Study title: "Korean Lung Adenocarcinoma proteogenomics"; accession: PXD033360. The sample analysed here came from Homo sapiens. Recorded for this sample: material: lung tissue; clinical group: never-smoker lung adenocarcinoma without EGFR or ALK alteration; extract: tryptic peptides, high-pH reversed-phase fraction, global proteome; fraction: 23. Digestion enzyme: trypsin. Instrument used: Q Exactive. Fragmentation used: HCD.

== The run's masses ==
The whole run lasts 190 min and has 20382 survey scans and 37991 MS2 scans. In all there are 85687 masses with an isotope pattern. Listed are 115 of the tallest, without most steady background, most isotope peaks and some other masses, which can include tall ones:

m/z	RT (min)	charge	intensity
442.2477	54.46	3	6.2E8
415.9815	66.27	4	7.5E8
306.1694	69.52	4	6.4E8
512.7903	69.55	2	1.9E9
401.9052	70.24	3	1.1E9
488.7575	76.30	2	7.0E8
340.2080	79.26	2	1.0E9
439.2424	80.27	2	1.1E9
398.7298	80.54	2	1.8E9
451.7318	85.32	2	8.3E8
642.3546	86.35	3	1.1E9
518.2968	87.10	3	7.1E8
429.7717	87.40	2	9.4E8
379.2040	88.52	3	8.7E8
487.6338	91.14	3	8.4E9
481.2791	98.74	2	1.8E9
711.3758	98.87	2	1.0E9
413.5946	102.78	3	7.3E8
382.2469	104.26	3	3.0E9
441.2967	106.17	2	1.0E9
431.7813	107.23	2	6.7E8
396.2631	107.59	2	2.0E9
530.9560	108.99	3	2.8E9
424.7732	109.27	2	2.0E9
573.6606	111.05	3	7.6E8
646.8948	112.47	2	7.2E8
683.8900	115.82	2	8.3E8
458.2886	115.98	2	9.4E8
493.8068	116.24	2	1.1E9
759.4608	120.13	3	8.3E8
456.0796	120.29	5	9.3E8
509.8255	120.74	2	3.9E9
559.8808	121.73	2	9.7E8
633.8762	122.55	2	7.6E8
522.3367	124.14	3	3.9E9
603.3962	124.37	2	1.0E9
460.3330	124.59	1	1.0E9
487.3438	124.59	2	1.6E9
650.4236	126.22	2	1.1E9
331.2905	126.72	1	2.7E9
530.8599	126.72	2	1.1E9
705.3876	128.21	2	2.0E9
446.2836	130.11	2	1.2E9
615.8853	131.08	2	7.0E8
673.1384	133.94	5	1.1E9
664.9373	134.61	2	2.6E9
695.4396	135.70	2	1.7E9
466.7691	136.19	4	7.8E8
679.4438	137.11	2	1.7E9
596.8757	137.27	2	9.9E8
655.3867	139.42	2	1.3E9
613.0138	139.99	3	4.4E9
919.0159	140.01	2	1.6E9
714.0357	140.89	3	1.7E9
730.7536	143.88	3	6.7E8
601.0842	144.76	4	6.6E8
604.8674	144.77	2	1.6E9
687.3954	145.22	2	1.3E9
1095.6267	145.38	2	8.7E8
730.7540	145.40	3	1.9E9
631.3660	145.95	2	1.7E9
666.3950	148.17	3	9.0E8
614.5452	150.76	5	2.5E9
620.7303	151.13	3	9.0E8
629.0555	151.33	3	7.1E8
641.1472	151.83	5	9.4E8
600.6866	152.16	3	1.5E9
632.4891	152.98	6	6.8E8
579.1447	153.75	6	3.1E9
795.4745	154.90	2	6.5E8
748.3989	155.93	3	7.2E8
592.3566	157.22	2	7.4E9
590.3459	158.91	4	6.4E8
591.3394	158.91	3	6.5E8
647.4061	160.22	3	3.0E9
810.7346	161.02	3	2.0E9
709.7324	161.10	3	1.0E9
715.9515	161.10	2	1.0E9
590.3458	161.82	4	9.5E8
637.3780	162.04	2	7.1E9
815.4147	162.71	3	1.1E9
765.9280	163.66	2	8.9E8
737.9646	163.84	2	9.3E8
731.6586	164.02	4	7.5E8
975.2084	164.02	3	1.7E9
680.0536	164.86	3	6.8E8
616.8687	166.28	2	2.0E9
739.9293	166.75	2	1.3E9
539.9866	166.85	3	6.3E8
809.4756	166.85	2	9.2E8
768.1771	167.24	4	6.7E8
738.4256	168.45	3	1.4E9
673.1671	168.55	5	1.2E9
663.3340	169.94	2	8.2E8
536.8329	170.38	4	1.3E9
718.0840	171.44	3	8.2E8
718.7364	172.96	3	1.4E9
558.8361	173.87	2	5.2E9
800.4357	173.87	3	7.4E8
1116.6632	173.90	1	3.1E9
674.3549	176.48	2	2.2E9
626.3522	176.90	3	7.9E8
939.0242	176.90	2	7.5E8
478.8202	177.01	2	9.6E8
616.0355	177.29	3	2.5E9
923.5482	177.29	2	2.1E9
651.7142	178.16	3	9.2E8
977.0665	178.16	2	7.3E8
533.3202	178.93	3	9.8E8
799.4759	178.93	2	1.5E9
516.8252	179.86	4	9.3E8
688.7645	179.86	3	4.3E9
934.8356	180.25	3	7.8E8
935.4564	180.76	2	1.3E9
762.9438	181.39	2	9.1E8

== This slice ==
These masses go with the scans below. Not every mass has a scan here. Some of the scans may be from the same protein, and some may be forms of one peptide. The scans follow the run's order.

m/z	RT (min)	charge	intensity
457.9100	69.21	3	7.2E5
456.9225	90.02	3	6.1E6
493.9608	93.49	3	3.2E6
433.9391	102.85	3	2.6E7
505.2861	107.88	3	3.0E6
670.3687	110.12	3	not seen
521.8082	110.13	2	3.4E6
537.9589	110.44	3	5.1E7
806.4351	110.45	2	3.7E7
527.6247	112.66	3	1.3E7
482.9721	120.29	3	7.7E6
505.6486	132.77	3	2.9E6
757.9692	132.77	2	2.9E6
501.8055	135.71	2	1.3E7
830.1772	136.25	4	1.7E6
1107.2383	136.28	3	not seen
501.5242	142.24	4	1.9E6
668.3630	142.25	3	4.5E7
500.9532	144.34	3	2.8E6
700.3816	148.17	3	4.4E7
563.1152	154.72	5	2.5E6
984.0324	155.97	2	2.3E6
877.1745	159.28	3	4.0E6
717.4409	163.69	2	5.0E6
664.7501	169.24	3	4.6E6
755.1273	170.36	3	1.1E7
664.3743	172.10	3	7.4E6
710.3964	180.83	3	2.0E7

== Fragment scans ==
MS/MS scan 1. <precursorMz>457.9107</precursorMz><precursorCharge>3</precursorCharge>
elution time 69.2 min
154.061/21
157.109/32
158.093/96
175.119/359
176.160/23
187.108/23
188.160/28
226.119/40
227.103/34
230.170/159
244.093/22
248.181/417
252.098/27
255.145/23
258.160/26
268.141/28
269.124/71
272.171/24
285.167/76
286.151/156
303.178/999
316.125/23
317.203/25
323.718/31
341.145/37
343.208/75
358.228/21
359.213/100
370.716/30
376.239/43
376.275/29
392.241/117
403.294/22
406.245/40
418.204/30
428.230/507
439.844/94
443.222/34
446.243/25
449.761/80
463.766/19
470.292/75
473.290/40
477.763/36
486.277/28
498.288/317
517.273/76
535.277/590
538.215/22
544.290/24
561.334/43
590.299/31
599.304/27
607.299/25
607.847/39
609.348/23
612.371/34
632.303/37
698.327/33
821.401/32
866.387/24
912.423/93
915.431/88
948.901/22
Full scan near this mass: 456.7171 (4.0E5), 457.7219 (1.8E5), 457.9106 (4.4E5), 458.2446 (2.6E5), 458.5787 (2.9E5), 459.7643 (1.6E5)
What it could be:
1. [TMT6plex]-ERPQDVDQR 0.99
Assignments: 303.178 [y(2)], 535.277 [b(7)++], 428.230 [b(5)++], 175.119 [y(1)], 498.288 [b(2)-NH3], 230.170 [cleaved tag], 286.151 [y(2)-NH3], 359.213 [b(1)], 158.093 [y(1)-NH3], 517.273 [y(4)], 285.167 [y(2)-H2O], 226.119 [internal PQ], 341.145 [internal PQD], 632.303 [y(5)], 477.763 [b(6)++], 612.371 [b(3)], 157.109 [y(1)-H2O], 590.299 [b(8)-H2O++], 418.204 [y(3)], 370.716 [b(4)++], 599.304 [b(8)++], 258.160 [b(2)++], 244.093 [internal QD]

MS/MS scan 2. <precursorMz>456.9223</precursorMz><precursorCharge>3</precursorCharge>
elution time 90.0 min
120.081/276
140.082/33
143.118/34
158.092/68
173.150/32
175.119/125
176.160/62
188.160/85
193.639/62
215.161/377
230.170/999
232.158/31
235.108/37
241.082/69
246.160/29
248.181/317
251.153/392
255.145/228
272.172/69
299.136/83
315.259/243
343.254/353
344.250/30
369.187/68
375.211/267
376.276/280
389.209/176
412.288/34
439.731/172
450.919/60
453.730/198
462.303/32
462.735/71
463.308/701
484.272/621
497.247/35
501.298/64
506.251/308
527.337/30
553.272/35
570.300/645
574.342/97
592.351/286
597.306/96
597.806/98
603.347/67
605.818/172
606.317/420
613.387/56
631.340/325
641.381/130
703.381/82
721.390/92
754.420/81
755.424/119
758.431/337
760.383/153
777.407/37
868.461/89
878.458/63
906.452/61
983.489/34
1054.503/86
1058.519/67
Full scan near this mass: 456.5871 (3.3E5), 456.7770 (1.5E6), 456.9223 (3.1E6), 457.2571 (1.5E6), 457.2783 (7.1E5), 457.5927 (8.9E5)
What it could be:
1. [TMT6plex]-RDFEESK[TMT6plex] 0.99
Assignments: 230.170 [cleaved tag], 463.308 [y(2)], 484.272 [b(2)-NH3], 251.153 [b(2)++], 631.340 [b(3)-NH3], 592.351 [y(3)], 376.276 [y(1)], 120.081 [imm F], 453.730 [b(5)++], 389.209 [b(4)++], 760.383 [b(4)-NH3], 574.342 [y(3)-H2O], 721.390 [y(4)], 868.461 [y(5)], 703.381 [y(4)-H2O], 501.298 [b(2)], 878.458 [a(5)], 193.639 [b(1)++], 906.452 [b(5)], 450.919 [p-H2O+++], 777.407 [b(4)], 497.247 [b(6)++], 983.489 [y(6)], 232.158 [y(2)++]

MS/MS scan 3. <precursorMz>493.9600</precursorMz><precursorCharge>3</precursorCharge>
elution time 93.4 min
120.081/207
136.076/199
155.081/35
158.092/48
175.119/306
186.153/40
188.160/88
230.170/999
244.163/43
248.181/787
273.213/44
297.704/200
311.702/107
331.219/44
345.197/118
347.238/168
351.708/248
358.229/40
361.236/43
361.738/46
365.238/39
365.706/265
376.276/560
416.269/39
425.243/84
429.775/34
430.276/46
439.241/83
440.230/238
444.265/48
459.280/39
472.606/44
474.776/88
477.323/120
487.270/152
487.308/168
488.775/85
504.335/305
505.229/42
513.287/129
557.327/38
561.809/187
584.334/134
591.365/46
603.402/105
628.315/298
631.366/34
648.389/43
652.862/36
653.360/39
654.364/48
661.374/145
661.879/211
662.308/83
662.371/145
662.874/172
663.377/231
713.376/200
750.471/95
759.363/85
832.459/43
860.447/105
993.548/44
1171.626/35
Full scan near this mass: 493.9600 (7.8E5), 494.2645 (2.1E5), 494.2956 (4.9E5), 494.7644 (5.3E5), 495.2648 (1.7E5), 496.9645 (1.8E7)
What it could be:
1. [TMT6plex]-TRNEFVQK[TMT6plex] 0.99
Assignments: 230.170 [cleaved tag], 376.276 [y(1)], 504.335 [y(2)], 365.706 [b(4)++], 120.081 [imm F], 713.376 [b(4)-NH3], 487.308 [y(2)-NH3], 584.334 [b(3)-NH3], 603.402 [y(3)], 860.447 [b(5)-NH3], 750.471 [y(4)], 488.775 [b(6)++], 439.241 [b(5)++], 331.219 [b(1)], 993.548 [y(6)], 244.163 [b(2)++]

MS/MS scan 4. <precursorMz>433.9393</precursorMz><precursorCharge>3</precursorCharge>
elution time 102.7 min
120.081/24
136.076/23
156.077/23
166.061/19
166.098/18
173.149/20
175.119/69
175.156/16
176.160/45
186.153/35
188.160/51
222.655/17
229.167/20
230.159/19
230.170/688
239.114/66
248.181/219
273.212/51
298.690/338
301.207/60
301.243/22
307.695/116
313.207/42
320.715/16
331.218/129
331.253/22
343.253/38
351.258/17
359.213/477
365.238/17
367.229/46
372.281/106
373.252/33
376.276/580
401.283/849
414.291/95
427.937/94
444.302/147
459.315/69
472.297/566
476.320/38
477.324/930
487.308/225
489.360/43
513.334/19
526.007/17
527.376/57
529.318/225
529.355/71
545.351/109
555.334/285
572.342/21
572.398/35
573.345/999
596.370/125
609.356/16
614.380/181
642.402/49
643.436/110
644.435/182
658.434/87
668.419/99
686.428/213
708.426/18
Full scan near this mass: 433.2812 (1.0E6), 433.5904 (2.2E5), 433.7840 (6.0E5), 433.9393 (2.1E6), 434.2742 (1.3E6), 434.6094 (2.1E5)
What it could be:
1. [TMT6plex]-EITIHTK[TMT6plex] 0.99
Assignments: 573.345 [b(3)], 477.324 [y(2)], 230.170 [cleaved tag], 376.276 [y(1)], 472.297 [b(2)], 359.213 [b(1)], 298.690 [y(3)-H2O++], 555.334 [b(3)-H2O], 686.428 [b(4)], 614.380 [y(3)], 444.302 [a(2)], 331.218 [a(1)], 596.370 [y(3)-H2O], 307.695 [y(3)++], 545.351 [a(3)], 668.419 [b(4)-H2O], 427.937 [p-H2O+++], 658.434 [a(4)], 459.315 [y(2)-H2O], 239.114 [internal HT], 230.159 [y(2)-H2O++]

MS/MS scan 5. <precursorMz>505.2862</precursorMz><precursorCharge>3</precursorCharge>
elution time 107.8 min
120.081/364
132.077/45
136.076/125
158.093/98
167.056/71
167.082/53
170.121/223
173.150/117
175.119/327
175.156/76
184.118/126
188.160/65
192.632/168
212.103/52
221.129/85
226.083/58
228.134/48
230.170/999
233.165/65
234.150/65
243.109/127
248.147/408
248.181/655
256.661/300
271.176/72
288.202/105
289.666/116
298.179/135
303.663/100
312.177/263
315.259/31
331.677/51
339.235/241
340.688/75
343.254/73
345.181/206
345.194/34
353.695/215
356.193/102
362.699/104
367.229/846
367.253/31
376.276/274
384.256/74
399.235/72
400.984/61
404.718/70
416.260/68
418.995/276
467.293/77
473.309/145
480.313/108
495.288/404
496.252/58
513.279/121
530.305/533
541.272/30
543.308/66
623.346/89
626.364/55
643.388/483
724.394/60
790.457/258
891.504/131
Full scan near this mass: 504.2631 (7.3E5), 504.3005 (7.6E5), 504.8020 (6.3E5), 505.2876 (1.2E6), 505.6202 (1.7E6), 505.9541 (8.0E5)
What it could be:
1. [TMT6plex]-HQQTFLNQLR 0.99
Assignments: 230.170 [cleaved tag], 367.229 [b(1)], 530.305 [y(4)], 643.388 [y(5)], 248.147 [b(2)++], 495.288 [b(2)], 120.081 [imm F], 175.119 [y(1)], 312.177 [b(3)++], 790.457 [y(6)], 339.235 [a(1)], 353.695 [b(4)-H2O++], 891.504 [y(7)], 243.109 [internal NQ], 184.118 [b(1)++], 513.279 [y(4)-NH3], 288.202 [y(2)], 362.699 [b(4)++], 356.193 [internal LNQ], 303.663 [b(3)-NH3++], 158.093 [y(1)-NH3], 623.346 [b(3)], 467.293 [a(2)], 271.176 [y(2)-NH3], 399.235 [y(3)-NH3], 416.260 [y(3)], 724.394 [b(4)], 626.364 [y(5)-NH3], 228.134 [internal LN]

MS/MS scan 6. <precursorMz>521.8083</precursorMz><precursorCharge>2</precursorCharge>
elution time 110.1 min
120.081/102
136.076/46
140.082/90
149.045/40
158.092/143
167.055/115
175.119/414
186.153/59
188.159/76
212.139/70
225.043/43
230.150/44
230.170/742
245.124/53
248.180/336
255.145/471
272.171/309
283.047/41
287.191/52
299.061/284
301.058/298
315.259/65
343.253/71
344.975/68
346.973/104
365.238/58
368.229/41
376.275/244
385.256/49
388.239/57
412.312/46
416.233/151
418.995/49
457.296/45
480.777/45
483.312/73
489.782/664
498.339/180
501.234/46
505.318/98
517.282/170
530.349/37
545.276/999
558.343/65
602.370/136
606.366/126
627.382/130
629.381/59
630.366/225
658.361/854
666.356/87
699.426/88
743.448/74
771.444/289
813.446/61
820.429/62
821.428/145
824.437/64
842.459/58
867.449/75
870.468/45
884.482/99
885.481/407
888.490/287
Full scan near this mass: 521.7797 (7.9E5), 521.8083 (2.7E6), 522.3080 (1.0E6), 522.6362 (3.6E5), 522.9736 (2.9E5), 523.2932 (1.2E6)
What it could be:
1. [TMT6plex]-GEEIIPR 0.50
2. [TMT6plex]-GEELLPR 0.50
Leucine and isoleucine cannot be told apart here.
Assignments (top candidate): 545.276 [b(3)], 658.361 [b(4)], 230.170 [cleaved tag], 255.145 [y(2)-NH3], 175.119 [y(1)], 272.171 [y(2)], 771.444 [b(5)], 630.366 [a(4)], 498.339 [y(4)], 517.282 [a(3)], 416.233 [b(2)], 158.092 [y(1)-NH3], 627.382 [y(5)], 743.448 [a(5)], 388.239 [a(2)], 287.191 [b(1)], 385.256 [y(3)], 368.229 [y(3)-NH3]

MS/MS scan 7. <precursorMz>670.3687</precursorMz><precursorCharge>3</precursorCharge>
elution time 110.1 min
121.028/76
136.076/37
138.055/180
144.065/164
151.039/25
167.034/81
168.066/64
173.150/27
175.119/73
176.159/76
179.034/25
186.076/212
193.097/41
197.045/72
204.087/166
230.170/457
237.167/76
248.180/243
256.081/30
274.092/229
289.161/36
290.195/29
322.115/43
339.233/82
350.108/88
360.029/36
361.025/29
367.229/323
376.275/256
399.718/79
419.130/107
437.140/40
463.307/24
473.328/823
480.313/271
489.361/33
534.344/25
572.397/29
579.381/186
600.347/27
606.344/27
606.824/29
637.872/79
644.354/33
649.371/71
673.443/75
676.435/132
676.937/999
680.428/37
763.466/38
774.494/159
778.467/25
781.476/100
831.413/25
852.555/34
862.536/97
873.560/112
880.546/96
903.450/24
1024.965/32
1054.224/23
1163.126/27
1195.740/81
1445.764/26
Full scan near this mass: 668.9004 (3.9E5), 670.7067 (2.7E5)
What it could be:
1. [TMT6plex]-HLVTTVPK[TMT6plex] + O-linked sugar of composition HexNAc1Hex1NeuAc1 (+656.228 Da) (site open) 0.90
Assignments: 676.937 [Y0++], 473.328 [y(2)], 230.170 [cleaved tag], 367.229 [b(1)], 480.313 [b(2)], 376.275 [y(1)], 274.092 [ox NeuAc-H2O], 186.076 [ox HexNAc-H2O], 579.381 [b(3)], 138.055 [ox HexNAc fragment], 204.087 [ox HexNAc], 144.065 [ox HexNAc fragment], 774.494 [y(5)], 873.560 [y(6)], 781.476 [b(5)], 862.536 [b(6)-H2O], 880.546 [b(6)], 339.233 [a(1)], 237.167 [y(2)++], 673.443 [y(4)], 168.066 [ox HexNAc-2H2O], 763.466 [b(5)-H2O], 680.428 [b(4)], 852.555 [a(6)], 290.195 [b(3)++], 572.397 [y(3)]

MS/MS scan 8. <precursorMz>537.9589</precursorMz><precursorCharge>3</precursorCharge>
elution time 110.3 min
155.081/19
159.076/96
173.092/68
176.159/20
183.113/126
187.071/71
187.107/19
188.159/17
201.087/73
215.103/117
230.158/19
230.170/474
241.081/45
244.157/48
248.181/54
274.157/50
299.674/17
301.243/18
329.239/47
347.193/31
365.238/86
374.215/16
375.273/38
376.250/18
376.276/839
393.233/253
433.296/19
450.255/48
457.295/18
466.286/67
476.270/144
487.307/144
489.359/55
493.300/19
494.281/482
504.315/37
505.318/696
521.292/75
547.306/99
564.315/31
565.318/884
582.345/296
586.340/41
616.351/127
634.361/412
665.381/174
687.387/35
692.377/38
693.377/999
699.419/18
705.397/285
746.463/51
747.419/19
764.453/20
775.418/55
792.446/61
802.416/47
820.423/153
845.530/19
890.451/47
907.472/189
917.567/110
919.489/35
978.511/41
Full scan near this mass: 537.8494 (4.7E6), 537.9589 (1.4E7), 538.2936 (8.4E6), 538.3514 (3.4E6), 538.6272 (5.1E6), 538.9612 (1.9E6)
What it could be:
1. [TMT6plex]-YTAQVDAEEK[TMT6plex] 0.99
Assignments: 693.377 [b(4)], 565.318 [b(3)], 376.276 [y(1)], 505.318 [y(2)], 494.281 [b(2)], 230.170 [cleaved tag], 634.361 [y(3)], 705.397 [y(4)], 393.233 [b(1)], 907.472 [b(6)], 665.381 [a(4)], 820.423 [y(5)], 476.270 [b(2)-H2O], 487.307 [y(2)-H2O], 616.351 [y(3)-H2O], 215.103 [internal VD], 547.306 [b(3)-H2O], 159.076 [internal DA-CO], 365.238 [a(1)], 201.087 [internal AE], 187.071 [internal DA], 173.092 [internal TA], 466.286 [a(2)], 792.446 [b(5)], 775.418 [b(5)-NH3], 244.157 [y(2)-H2O++], 802.416 [y(5)-H2O], 890.451 [b(6)-NH3], 978.511 [b(7)], 687.387 [y(4)-H2O], 919.489 [y(6)], 764.453 [a(5)], 155.081 [internal TA-H2O], 187.107 [internal VD-CO]

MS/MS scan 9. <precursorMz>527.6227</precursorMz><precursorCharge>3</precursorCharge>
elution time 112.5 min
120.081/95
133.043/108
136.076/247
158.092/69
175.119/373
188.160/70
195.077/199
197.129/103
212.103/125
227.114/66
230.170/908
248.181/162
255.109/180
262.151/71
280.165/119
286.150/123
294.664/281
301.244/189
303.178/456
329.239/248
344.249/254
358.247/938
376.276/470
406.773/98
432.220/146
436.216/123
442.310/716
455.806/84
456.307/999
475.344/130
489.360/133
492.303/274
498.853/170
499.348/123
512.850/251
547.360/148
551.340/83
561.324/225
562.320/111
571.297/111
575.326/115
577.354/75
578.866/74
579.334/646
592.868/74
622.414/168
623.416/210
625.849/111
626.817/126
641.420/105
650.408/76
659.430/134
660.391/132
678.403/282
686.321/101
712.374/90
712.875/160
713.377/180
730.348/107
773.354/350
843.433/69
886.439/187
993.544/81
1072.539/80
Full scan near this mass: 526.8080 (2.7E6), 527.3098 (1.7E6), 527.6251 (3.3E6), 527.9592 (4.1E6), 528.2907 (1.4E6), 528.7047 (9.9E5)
What it could be:
1. [TMT6plex]-VYSVLSDREQR 0.99
Assignments: 230.170 [cleaved tag], 579.334 [b(3)], 303.178 [y(2)], 175.119 [y(1)], 773.354 [y(6)-NH3], 678.403 [b(4)], 294.664 [y(4)++], 492.303 [b(2)], 329.239 [b(1)], 136.076 [imm Y], 561.324 [b(3)-H2O], 301.244 [a(1)], 886.439 [y(7)-NH3], 432.220 [y(3)], 660.391 [b(4)-H2O], 626.817 [y(10)++], 286.150 [y(2)-NH3], 575.326 [b(8)++], 571.297 [y(4)-NH3], 686.321 [y(5)-NH3], 551.340 [a(3)], 993.544 [b(7)], 1072.539 [y(9)-NH3], 650.408 [a(4)], 158.092 [y(1)-NH3]

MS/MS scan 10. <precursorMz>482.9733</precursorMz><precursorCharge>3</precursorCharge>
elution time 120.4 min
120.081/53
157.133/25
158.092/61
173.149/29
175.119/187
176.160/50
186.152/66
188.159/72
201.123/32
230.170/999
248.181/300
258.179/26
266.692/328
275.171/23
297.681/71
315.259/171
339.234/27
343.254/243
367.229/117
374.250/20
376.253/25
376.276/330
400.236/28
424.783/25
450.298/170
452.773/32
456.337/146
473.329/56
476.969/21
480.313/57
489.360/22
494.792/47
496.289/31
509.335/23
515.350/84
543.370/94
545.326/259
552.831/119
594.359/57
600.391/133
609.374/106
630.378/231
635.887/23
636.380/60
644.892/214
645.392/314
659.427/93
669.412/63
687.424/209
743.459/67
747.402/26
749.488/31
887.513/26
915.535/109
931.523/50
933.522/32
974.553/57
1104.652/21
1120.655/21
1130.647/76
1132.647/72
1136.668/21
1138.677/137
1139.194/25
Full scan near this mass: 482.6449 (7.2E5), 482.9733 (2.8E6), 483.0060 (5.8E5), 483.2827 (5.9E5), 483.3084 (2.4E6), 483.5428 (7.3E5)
What it could be:
1. [TMT6plex]-LLSGSLDRK[TMT6plex] 0.99
Assignments: 230.170 [cleaved tag], 376.276 [y(1)], 266.692 [y(2)++], 343.254 [b(1)], 630.378 [y(3)-NH3], 687.424 [b(5)], 315.259 [a(1)], 456.337 [b(2)], 600.391 [b(4)], 552.831 [y(8)++], 915.535 [b(7)], 543.370 [b(3)], 659.427 [a(5)], 515.350 [y(2)-NH3], 743.459 [y(4)-NH3], 669.412 [b(5)-H2O], 974.553 [y(7)-NH3], 452.773 [y(6)++], 496.289 [y(7)++], 887.513 [y(6)-NH3], 258.179 [y(2)-NH3++], 476.969 [p-H2O+++], 1104.652 [y(8)]

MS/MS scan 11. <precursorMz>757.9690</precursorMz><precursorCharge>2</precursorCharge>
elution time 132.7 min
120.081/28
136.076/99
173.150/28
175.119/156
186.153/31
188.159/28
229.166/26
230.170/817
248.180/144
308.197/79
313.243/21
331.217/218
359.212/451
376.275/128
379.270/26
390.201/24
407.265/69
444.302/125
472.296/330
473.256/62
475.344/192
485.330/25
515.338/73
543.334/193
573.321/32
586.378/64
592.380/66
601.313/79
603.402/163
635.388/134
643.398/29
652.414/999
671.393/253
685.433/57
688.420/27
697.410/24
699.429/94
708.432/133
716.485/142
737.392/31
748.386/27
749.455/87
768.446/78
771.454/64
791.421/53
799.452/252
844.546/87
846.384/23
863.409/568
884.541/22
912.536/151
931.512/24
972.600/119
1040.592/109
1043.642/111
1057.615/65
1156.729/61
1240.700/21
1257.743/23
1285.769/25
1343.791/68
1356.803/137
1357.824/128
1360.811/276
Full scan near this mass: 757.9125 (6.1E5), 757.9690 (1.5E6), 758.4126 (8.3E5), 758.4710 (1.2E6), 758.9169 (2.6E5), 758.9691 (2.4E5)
What it could be:
1. [TMT6plex]-ELAQQIQK[TMT6plex]V 0.99
Assignments: 230.170 [cleaved tag], 359.212 [b(1)], 472.296 [b(2)], 671.393 [b(4)], 799.452 [b(5)], 331.217 [a(1)], 543.334 [b(3)], 475.344 [y(2)], 603.402 [y(3)], 912.536 [b(6)], 716.485 [y(4)], 444.302 [a(2)], 972.600 [y(6)], 1043.642 [y(7)], 1040.592 [b(7)], 699.429 [b(8)++], 844.546 [y(5)], 749.455 [p-NH3++], 515.338 [a(3)], 771.454 [a(5)], 586.378 [y(3)-NH3], 1156.729 [y(8)], 643.398 [a(4)], 884.541 [a(6)]

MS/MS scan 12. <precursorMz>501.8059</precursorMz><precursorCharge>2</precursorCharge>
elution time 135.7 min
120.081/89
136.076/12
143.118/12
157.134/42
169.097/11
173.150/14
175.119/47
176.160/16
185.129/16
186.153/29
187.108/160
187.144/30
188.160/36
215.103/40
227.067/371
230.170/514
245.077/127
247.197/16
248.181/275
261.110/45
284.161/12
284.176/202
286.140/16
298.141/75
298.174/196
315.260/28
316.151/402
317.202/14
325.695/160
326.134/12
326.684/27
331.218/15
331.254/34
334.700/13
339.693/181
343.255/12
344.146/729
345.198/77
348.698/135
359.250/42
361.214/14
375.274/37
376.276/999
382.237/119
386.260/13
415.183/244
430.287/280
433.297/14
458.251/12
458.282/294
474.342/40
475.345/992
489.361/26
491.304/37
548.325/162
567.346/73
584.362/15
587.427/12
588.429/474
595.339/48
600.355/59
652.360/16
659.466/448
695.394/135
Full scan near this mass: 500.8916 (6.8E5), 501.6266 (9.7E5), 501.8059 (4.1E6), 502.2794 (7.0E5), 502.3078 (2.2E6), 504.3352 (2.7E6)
What it could be:
1. [Acetyl]-SDVAIVK[TMT6plex] 0.99
Assignments: 376.276 [y(1)], 475.345 [y(2)], 344.146 [b(3)], 230.170 [cleaved tag], 588.429 [y(3)], 659.466 [y(4)], 316.151 [a(3)], 227.067 [b(2)-H2O], 415.183 [b(4)], 187.108 [internal DV-CO], 245.077 [b(2)], 157.134 [internal AI-CO], 359.250 [y(1)-NH3], 215.103 [internal DV], 286.140 [internal DVA], 185.129 [internal AI], 326.134 [b(3)-H2O]

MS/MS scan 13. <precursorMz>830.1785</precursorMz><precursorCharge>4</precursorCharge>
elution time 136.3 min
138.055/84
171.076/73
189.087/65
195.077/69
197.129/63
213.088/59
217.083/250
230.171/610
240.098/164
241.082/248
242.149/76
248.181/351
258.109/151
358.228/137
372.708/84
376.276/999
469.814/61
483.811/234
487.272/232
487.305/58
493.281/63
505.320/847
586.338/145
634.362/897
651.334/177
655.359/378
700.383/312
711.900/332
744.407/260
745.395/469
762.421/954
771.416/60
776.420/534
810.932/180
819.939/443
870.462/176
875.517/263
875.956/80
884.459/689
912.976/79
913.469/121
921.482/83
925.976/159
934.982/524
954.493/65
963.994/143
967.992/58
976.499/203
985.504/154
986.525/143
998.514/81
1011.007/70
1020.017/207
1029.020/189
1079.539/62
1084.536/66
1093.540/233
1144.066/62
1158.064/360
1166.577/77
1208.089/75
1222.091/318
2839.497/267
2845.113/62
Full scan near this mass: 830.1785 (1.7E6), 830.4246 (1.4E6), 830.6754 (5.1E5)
What it could be:
1. [TMT6plex]-QEVNPVRQEIESETTSEEQIQEEK[TMT6plex] 0.90
Assignments: 376.276 [y(1)], 762.421 [y(4)], 634.362 [y(3)], 505.320 [y(2)], 884.459 [b(13)++], 230.171 [cleaved tag], 776.420 [b(11)++], 934.982 [b(14)++], 745.395 [y(4)-NH3], 819.939 [b(12)++], 655.359 [b(9)++], 1158.064 [b(18)++], 711.900 [b(10)++], 1222.091 [b(19)++], 700.383 [b(4)], 744.407 [y(4)-H2O], 217.083 [internal ES], 1093.540 [b(17)++], 487.272 [b(2)], 1020.017 [b(16)-H2O++], 976.499 [b(15)-H2O++], 1029.020 [b(16)++], 810.932 [b(12)-H2O++], 240.098 [internal QE-H2O], 925.976 [b(14)-H2O++], 985.504 [b(15)++], 258.109 [internal QE], 586.338 [b(3)], 358.228 [b(1)], 372.708 [y(4)-H2O++], 242.149 [internal QI], 171.076 [internal TS-H2O], 1084.536 [b(17)-H2O++], 189.087 [internal TS], 197.129 [internal PV], 493.281 [y(6)-H2O++], 487.305 [y(2)-H2O]

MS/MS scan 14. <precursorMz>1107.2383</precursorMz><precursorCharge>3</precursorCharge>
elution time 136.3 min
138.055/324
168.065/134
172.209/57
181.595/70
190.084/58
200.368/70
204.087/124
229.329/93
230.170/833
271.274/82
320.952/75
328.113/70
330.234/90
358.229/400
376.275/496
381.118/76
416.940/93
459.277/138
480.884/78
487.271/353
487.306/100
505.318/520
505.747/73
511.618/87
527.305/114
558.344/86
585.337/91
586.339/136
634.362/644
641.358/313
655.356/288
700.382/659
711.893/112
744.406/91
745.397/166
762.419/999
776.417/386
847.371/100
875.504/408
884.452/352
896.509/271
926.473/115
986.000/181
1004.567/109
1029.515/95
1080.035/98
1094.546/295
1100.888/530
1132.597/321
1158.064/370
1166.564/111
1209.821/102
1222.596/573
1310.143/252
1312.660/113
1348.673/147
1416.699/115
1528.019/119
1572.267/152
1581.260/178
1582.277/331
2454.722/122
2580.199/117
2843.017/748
What it could be:
1. [TMT6plex]-QEVNPVRQEIESETTSEEQIQEEK[TMT6plex] selected as M+2 0.90
Assignments: 762.419 [y(4)], 230.170 [cleaved tag], 700.382 [b(4)], 634.362 [y(3)], 1100.888 [p-NH3+++], 505.318 [y(2)], 376.275 [y(1)], 875.504 [y(5)], 358.229 [b(1)], 776.417 [b(11)++], 1158.064 [b(18)++], 487.271 [b(2)], 884.452 [b(13)++], 1132.597 [y(7)], 655.356 [b(9)++], 896.509 [b(6)], 745.397 [y(4)-NH3], 1348.673 [y(9)], 459.277 [a(2)], 586.339 [b(3)], 926.473 [b(14)-NH3++], 711.893 [b(10)++], 487.306 [y(2)-H2O], 744.406 [y(4)-H2O], 330.234 [a(1)], 558.344 [a(3)]

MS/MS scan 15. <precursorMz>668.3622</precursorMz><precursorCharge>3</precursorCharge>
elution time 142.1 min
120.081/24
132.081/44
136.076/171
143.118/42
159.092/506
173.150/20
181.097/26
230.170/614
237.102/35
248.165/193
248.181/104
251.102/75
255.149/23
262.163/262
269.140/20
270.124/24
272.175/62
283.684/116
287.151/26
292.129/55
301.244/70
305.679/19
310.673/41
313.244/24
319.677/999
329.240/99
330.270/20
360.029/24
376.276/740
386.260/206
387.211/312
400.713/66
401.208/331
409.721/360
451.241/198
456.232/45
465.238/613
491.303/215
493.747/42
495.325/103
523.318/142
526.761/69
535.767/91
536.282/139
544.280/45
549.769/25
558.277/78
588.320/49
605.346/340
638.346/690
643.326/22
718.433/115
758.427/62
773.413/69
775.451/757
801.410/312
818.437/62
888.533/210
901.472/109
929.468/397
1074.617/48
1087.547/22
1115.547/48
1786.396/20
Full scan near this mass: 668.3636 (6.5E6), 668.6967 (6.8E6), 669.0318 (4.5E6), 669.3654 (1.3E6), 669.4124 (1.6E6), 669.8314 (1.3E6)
What it could be:
1. [TMT6plex]-VGHDYQWIGLNDK[TMT6plex] 0.99
Assignments: 319.677 [b(4)++], 775.451 [y(5)], 376.276 [y(1)], 638.346 [b(4)], 230.170 [cleaved tag], 465.238 [b(6)++], 159.092 [imm W], 929.468 [b(6)], 605.346 [y(3)], 401.208 [b(5)++], 801.410 [b(5)], 262.163 [b(3)++], 491.303 [y(2)], 888.533 [y(6)], 386.260 [b(2)], 136.076 [imm Y], 523.318 [b(3)], 718.433 [y(4)], 901.472 [a(6)], 495.325 [a(3)], 329.240 [b(1)], 558.277 [b(7)++], 301.244 [a(1)], 773.413 [a(5)], 758.427 [y(5)-NH3], 292.129 [internal YQ], 588.320 [y(3)-NH3], 1115.547 [b(7)], 1074.617 [y(7)], 456.232 [b(6)-H2O++], 310.673 [b(4)-H2O++], 549.769 [b(7)-NH3++], 1087.547 [a(7)], 643.326 [b(9)++]

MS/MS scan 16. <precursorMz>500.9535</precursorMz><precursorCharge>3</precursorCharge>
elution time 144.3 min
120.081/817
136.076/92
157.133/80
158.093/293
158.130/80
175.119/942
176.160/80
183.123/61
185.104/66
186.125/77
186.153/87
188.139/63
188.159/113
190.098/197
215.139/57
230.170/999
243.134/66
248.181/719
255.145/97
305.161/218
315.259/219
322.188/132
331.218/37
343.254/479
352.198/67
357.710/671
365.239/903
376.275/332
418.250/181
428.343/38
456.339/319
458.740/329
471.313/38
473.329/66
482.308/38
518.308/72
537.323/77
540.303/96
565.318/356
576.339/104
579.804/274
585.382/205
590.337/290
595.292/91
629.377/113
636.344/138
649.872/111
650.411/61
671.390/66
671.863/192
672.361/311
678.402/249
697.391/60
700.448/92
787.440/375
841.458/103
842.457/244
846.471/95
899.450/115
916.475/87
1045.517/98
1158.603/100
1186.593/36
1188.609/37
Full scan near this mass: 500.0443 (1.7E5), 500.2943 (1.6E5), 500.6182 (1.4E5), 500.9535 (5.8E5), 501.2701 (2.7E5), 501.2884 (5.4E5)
What it could be:
1. [TMT6plex]-LLQ[Deamidated]EDSSPLLR 0.95
Assignments: 230.170 [cleaved tag], 175.119 [y(1)], 343.254 [b(1)], 458.740 [y(8)++], 456.339 [b(2)], 158.093 [y(1)-NH3], 579.804 [y(10)++], 315.259 [a(1)], 585.382 [b(3)], 899.450 [b(6)-NH3], 1158.603 [y(10)], 1045.517 [y(9)], 916.475 [b(6)], 697.391 [b(4)-NH3], 428.343 [a(2)]

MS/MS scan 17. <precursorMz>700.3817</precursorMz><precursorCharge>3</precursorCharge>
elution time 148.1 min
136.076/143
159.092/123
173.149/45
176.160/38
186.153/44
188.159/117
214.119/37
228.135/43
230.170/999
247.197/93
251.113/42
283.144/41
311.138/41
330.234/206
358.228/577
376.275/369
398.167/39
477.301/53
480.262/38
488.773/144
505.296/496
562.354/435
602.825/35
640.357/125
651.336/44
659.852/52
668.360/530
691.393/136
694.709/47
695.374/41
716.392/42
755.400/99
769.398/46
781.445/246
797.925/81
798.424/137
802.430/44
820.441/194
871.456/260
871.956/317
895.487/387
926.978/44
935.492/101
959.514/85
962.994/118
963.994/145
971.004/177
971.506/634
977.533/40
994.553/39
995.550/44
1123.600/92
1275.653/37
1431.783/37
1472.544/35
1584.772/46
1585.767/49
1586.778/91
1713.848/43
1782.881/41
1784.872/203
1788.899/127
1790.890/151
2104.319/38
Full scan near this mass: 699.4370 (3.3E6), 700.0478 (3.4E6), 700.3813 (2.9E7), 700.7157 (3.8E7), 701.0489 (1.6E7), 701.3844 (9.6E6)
What it could be:
1. [TMT6plex]-QFYINVEREEWK[TMT6plex] 0.99
Assignments: 230.170 [cleaved tag], 358.228 [b(1)], 668.360 [b(3)], 505.296 [b(2)], 562.354 [y(2)], 895.487 [b(5)], 376.275 [y(1)], 871.956 [y(11)++ isotope], 871.456 [y(11)++], 781.445 [b(4)], 330.234 [a(1)], 820.441 [y(4)], 488.773 [y(5)++], 136.076 [imm Y], 798.424 [y(10)++ isotope], 691.393 [y(3)], 640.357 [b(8)++], 159.092 [imm W], 1123.600 [b(7)], 959.514 [y(5)-NH3], 797.925 [y(10)++], 477.301 [a(2)], 659.852 [y(8)++], 694.709 [p-NH3+++], 769.398 [b(10)++], 995.550 [b(6) isotope], 651.336 [b(3)-NH3], 802.430 [y(4)-H2O], 228.135 [internal IN], 716.392 [y(9)++], 283.144 [internal FY-CO], 311.138 [internal FY], 977.533 [b(6)-NH3], 994.553 [b(6)], 480.262 [y(5)-NH3++], 214.119 [internal NV], 1431.783 [y(9)], 602.825 [y(7)++]

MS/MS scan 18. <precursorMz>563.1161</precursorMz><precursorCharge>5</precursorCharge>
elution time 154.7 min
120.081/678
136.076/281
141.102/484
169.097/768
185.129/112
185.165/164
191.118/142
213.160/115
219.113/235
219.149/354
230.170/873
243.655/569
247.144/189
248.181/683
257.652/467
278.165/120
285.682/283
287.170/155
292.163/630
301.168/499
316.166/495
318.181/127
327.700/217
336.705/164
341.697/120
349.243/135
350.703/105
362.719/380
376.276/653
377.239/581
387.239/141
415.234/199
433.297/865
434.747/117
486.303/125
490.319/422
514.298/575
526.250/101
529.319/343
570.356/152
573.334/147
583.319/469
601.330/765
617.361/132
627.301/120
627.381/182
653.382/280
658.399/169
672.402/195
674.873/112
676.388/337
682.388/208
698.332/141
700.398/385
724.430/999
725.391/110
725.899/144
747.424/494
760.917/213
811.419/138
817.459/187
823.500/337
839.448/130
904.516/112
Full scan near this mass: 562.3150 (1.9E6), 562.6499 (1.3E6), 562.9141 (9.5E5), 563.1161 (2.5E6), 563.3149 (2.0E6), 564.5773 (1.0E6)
What it could be:
1. [TMT6plex]-FHSVPAFVLATDLM[Oxidation]VDVPGHGK[TMT6plex] 0.90
Assignments: 724.430 [y(5)], 230.170 [cleaved tag], 433.297 [y(2)], 169.097 [internal PA], 601.330 [b(3)], 120.081 [imm F], 376.276 [y(1)], 292.163 [b(3)-H2O++], 377.239 [b(1)], 514.298 [b(2)], 301.168 [b(3)++], 316.166 [internal PAF], 141.102 [internal PA-CO], 583.319 [b(3)-H2O], 257.652 [b(2)++], 700.398 [b(4)], 362.719 [y(5)++], 219.149 [internal FV-CO], 823.500 [y(6)], 285.682 [y(3)++], 219.113 [internal AF], 682.388 [b(4)-H2O], 415.234 [internal VPAF], 672.402 [a(4)], 247.144 [internal FV], 627.381 [y(4)], 185.165 [internal VL-CO], 570.356 [y(3)], 573.334 [a(3)], 191.118 [internal AF-CO], 349.243 [a(1)], 318.181 [internal AFV], 486.303 [a(2)], 341.697 [b(4)-H2O++], 434.747 [b(6)++], 213.160 [internal VL], 185.129 [internal LA], 350.703 [b(4)++]

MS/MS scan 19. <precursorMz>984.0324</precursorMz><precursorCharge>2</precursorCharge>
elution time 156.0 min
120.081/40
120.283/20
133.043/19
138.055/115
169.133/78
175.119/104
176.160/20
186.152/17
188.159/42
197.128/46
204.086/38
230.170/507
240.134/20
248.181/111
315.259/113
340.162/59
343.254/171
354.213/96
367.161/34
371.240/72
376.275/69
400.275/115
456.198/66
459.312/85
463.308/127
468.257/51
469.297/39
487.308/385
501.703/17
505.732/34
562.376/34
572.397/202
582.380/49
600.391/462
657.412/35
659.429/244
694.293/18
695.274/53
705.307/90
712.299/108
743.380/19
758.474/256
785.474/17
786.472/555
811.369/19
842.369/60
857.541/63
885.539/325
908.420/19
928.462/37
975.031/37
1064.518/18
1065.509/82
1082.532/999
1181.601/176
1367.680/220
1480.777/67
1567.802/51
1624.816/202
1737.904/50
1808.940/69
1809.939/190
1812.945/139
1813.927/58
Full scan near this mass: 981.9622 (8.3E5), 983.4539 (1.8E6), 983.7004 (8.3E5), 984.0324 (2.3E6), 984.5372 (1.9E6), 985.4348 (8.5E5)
What it could be:
1. [TMT6plex]-LGSLWVPGGQGGSGNPVR 0.99
Assignments: 1082.532 [y(12)], 786.472 [b(5)], 230.170 [cleaved tag], 600.391 [b(4)], 487.308 [b(3)], 885.539 [b(6)], 758.474 [a(5)], 1367.680 [y(14)], 572.397 [a(4)], 1624.816 [y(17)], 1181.601 [y(13)], 343.254 [b(1)], 400.275 [b(2)], 315.259 [a(1)], 175.119 [y(1)], 354.213 [y(3)-NH3], 459.312 [a(3)], 1065.509 [y(12)-NH3], 169.133 [internal VP-CO], 371.240 [y(3)], 1480.777 [y(15)], 857.541 [a(6)], 340.162 [internal PGGQ], 1567.802 [y(16)], 468.257 [y(4)-NH3], 582.380 [b(4)-H2O], 197.128 [internal VP], 469.297 [b(3)-H2O], 928.462 [y(10)], 975.031 [p-H2O++], 743.380 [y(8)], 1064.518 [y(12)-H2O]

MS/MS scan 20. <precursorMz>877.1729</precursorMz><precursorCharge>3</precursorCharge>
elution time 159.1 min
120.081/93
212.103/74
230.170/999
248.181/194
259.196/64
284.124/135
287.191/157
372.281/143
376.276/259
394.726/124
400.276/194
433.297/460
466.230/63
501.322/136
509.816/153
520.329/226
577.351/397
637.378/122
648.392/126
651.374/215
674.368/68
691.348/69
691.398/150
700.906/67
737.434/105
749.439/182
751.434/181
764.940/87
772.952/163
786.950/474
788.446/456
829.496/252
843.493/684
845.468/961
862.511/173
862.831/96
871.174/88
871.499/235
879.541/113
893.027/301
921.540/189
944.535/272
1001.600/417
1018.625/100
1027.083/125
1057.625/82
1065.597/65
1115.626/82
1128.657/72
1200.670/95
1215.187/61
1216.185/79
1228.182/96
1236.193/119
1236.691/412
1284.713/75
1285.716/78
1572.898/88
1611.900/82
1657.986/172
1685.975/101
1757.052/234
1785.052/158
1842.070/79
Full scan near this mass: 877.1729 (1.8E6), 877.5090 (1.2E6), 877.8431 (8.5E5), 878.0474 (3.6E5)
What it could be:
1. [TMT6plex]-GLTFTLRPGEVTALVGPNGSGK[TMT6plex] 0.99
Assignments: 230.170 [cleaved tag], 845.468 [y(7)], 843.493 [b(14)++], 786.950 [b(13)++], 433.297 [y(2)], 788.446 [y(6)], 1001.600 [b(7)-NH3], 577.351 [y(4)], 893.027 [b(15)++], 944.535 [y(8)], 376.276 [y(1)], 871.499 [p-NH3+++], 1757.052 [a(15)], 520.329 [y(3)], 651.374 [b(10)++], 400.276 [b(2)], 921.540 [b(16)++], 749.439 [b(5)], 751.434 [b(12)++], 1657.986 [a(14)], 1785.052 [b(15)], 287.191 [b(1)], 509.816 [b(7)++], 691.398 [y(5)], 372.281 [a(2)], 501.322 [b(3)], 284.124 [internal PGE], 648.392 [b(4)], 1027.083 [b(18)++], 394.726 [y(6)++], 1685.975 [b(14)], 1018.625 [b(7)], 120.081 [imm F], 871.174 [p-H2O+++], 1572.898 [b(13)], 1115.626 [y(20)++], 1057.625 [y(9)], 1611.900 [y(15)], 1842.070 [b(16)], 1285.716 [b(10)-NH3 isotope], 1284.713 [b(10)-NH3], 212.103 [internal PN], 1128.657 [y(10)], 674.368 [y(5)-NH3], 700.906 [b(11)++], 259.196 [a(1)]

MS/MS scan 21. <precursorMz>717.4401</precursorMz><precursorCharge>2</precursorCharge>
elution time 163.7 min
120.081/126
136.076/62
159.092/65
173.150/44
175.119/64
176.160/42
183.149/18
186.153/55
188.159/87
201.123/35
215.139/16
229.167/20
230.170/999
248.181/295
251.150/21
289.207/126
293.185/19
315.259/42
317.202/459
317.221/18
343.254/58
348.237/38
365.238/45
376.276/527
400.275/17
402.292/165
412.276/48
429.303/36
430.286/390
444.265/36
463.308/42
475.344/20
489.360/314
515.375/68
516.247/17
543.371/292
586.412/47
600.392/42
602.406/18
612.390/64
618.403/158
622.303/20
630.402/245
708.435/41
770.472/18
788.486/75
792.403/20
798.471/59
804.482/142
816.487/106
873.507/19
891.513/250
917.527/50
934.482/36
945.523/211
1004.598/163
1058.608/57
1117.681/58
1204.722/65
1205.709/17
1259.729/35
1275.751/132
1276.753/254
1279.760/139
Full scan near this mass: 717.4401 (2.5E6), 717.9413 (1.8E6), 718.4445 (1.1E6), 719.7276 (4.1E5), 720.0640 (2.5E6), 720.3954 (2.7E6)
What it could be:
1. [TMT6plex]-SILSWELK[TMT6plex] 0.99
Assignments: 230.170 [cleaved tag], 376.276 [y(1)], 317.202 [b(1)], 430.286 [b(2)], 489.360 [y(2)], 543.371 [b(3)], 891.513 [y(5)], 630.402 [b(4)], 945.523 [b(6)], 402.292 [a(2)], 1004.598 [y(6)], 618.403 [y(3)], 804.482 [y(4)], 289.207 [a(1)], 816.487 [b(5)], 788.486 [a(5)], 515.375 [a(3)], 159.092 [imm W], 612.390 [b(4)-H2O], 798.471 [b(5)-H2O], 1117.681 [y(7)], 1058.608 [b(7)], 917.527 [a(6)], 412.276 [b(2)-H2O], 600.392 [y(3)-H2O], 708.435 [p-H2O++], 201.123 [internal LS], 873.507 [y(5)-H2O], 602.406 [a(4)], 516.247 [internal LSWE]

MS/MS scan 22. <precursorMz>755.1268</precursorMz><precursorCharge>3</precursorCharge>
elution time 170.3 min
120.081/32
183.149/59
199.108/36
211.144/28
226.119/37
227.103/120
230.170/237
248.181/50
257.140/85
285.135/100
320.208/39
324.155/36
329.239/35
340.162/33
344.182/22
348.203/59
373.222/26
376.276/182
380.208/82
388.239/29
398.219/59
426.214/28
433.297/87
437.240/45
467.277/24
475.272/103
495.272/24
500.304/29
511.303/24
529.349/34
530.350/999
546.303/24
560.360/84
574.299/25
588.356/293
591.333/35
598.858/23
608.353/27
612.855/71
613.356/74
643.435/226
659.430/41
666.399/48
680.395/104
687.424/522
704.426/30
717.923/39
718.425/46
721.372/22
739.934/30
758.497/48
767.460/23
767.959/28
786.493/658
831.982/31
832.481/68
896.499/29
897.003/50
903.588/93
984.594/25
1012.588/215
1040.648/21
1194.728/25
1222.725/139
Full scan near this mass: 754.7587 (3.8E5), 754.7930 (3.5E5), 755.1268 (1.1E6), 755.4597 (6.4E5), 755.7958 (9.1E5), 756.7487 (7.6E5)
What it could be:
1. [TMT6plex]-GTSIVVPEPLHFLLPGK[TMT6plex] selected as M+1 0.99
Assignments: 530.350 [y(3)], 786.493 [b(6)], 687.424 [b(5)], 588.356 [b(4)], 230.170 [cleaved tag], 643.435 [y(4)], 1012.588 [b(8)], 376.276 [y(1)], 1222.725 [b(10)], 227.103 [internal PE], 680.395 [b(11)++], 475.272 [b(3)], 285.135 [internal HF], 903.588 [y(6)], 433.297 [y(2)], 257.140 [internal HF-CO], 560.360 [a(4)], 348.203 [internal PLH], 398.219 [internal LHF], 183.149 [internal PL-CO], 758.497 [a(6)], 437.240 [internal PEPL], 659.430 [a(5)], 324.155 [internal PEP], 199.108 [internal PE-CO], 120.081 [imm F], 388.239 [b(2)], 211.144 [internal PL], 608.353 [internal PLHFL], 1194.728 [a(10)], 574.299 [internal PEPLH], 984.594 [a(8)], 495.272 [internal PLHF], 511.303 [internal LHFL], 721.372 [internal PEPLHF], 1040.648 [y(7)]

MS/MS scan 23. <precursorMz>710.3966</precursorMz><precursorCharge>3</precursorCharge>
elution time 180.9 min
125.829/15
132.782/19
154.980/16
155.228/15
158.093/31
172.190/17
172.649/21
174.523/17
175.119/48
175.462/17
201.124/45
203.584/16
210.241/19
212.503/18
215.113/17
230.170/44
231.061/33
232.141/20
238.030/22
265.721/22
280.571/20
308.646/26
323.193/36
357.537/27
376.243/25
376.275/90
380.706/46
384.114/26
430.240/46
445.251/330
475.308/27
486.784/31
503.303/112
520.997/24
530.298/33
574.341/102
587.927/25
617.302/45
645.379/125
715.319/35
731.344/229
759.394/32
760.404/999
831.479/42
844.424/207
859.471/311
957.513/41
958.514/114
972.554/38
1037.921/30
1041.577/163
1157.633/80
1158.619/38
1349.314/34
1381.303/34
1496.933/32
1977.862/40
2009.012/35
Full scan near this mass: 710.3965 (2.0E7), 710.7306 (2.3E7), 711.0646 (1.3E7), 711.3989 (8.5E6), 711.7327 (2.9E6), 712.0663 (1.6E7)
What it could be:
1. [TMT6plex]-SSVAADVISLLLNGDGGVGR 0.99
Assignments: 760.404 [b(6)], 445.251 [y(5)], 859.471 [b(7)], 731.344 [y(8)], 844.424 [y(9)], 1041.577 [b(9)-H2O], 645.379 [b(5)], 503.303 [b(3)], 574.341 [b(4)], 1157.633 [y(12)], 175.119 [y(1)], 201.124 [internal IS], 617.302 [y(7)], 230.170 [cleaved tag], 831.479 [a(7)], 957.513 [y(10)], 972.554 [b(8)], 158.093 [y(1)-NH3], 475.308 [a(3)], 376.243 [a(2)], 232.141 [y(2)], 215.113 [y(2)-NH3]

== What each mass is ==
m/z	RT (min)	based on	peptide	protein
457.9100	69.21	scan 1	[TMT6plex]-ERPQDVDQR	AKT1
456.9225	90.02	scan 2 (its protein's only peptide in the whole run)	[TMT6plex]-RDFEESK[TMT6plex]	NEBL (rests on one peptide)
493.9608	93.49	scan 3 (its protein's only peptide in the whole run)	[TMT6plex]-TRNEFVQK[TMT6plex]	PBRM1 (rests on one peptide)
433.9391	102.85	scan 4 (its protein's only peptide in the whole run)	[TMT6plex]-EITIHTK[TMT6plex]	PODXL (rests on one peptide)
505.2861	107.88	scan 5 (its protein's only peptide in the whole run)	[TMT6plex]-HQQTFLNQLR	USP25 (rests on one peptide)
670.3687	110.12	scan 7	[TMT6plex]-HLVTTVPK[TMT6plex] with O-linked sugar of composition HexNAc1Hex1NeuAc1 (+656.228 Da) (unlocalised)	VCAN
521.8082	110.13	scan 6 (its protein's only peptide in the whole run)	[TMT6plex]-GEEIIPR (I or L uncertain)	HIP1 (or a close relative) (rests on one peptide)
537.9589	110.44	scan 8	[TMT6plex]-YTAQVDAEEK[TMT6plex]	ATP5PD
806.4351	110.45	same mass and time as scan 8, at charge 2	[TMT6plex]-YTAQVDAEEK[TMT6plex]	ATP5PD
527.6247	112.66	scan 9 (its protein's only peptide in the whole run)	[TMT6plex]-VYSVLSDREQR	DNAJC9 (rests on one peptide)
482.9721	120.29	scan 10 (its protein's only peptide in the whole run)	[TMT6plex]-LLSGSLDRK[TMT6plex]	UTP15 (rests on one peptide)
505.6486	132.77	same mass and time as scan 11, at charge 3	[TMT6plex]-ELAQQIQK[TMT6plex]V	EIF4A1 (or a close relative)
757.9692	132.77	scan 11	[TMT6plex]-ELAQQIQK[TMT6plex]V	EIF4A1 (or a close relative)
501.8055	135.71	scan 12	[Acetyl]-SDVAIVK[TMT6plex]	AKT1
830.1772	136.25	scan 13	[TMT6plex]-QEVNPVRQEIESETTSEEQIQEEK[TMT6plex]	VCAN
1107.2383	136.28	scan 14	[TMT6plex]-QEVNPVRQEIESETTSEEQIQEEK[TMT6plex] selected as M+2	VCAN
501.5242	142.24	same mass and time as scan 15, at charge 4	[TMT6plex]-VGHDYQWIGLNDK[TMT6plex]	VCAN
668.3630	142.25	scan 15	[TMT6plex]-VGHDYQWIGLNDK[TMT6plex]	VCAN
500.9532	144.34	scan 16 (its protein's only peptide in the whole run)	[TMT6plex]-LLQ[Deamidated]EDSSPLLR	DDX41 (rests on one peptide)
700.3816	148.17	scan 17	[TMT6plex]-QFYINVEREEWK[TMT6plex]	EIF4A1 (or a close relative)
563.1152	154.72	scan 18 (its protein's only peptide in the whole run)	[TMT6plex]-FHSVPAFVLATDLM[Oxidation]VDVPGHGK[TMT6plex]	L3HYPDH (rests on one peptide)
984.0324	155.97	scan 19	[TMT6plex]-LGSLWVPGGQGGSGNPVR	TAP1
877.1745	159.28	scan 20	[TMT6plex]-GLTFTLRPGEVTALVGPNGSGK[TMT6plex]	TAP1 (or a close relative)
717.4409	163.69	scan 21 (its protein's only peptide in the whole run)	[TMT6plex]-SILSWELK[TMT6plex]	IFNAR2 (rests on one peptide)
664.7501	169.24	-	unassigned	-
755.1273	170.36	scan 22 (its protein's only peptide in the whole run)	[TMT6plex]-GTSIVVPEPLHFLLPGK[TMT6plex] selected as M+1	UFSP2 (rests on one peptide)
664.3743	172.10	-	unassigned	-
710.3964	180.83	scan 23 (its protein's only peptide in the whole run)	[TMT6plex]-SSVAADVISLLLNGDGGVGR	THBD (rests on one peptide)

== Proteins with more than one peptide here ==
- Scans 1 and 12: 2 peptides of RAC-alpha serine/threonine-protein kinase (AKT1, P31749). These scans cover residues 2-8 and 40-48 of its 480 residues.
- Scans 7, 13, 14 and 15: 3 peptides of Versican core protein (VCAN, P13611). These scans cover residues 1415-1422, 2101-2124 and 3219-3231 of its 3396 residues.
- Scans 11 and 17: 2 peptides of Eukaryotic initiation factor 4A-I (EIF4A1, P60842). These scans cover residues 111-119 and 248-259 of its 406 residues. Each could also come from a close relative.
- Scans 19 and 20: 2 peptides of Antigen peptide transporter 1 (TAP1, Q03518). These scans cover residues 157-174 and 523-544 of its 748 residues. 1 of the peptides could also come from a close relative.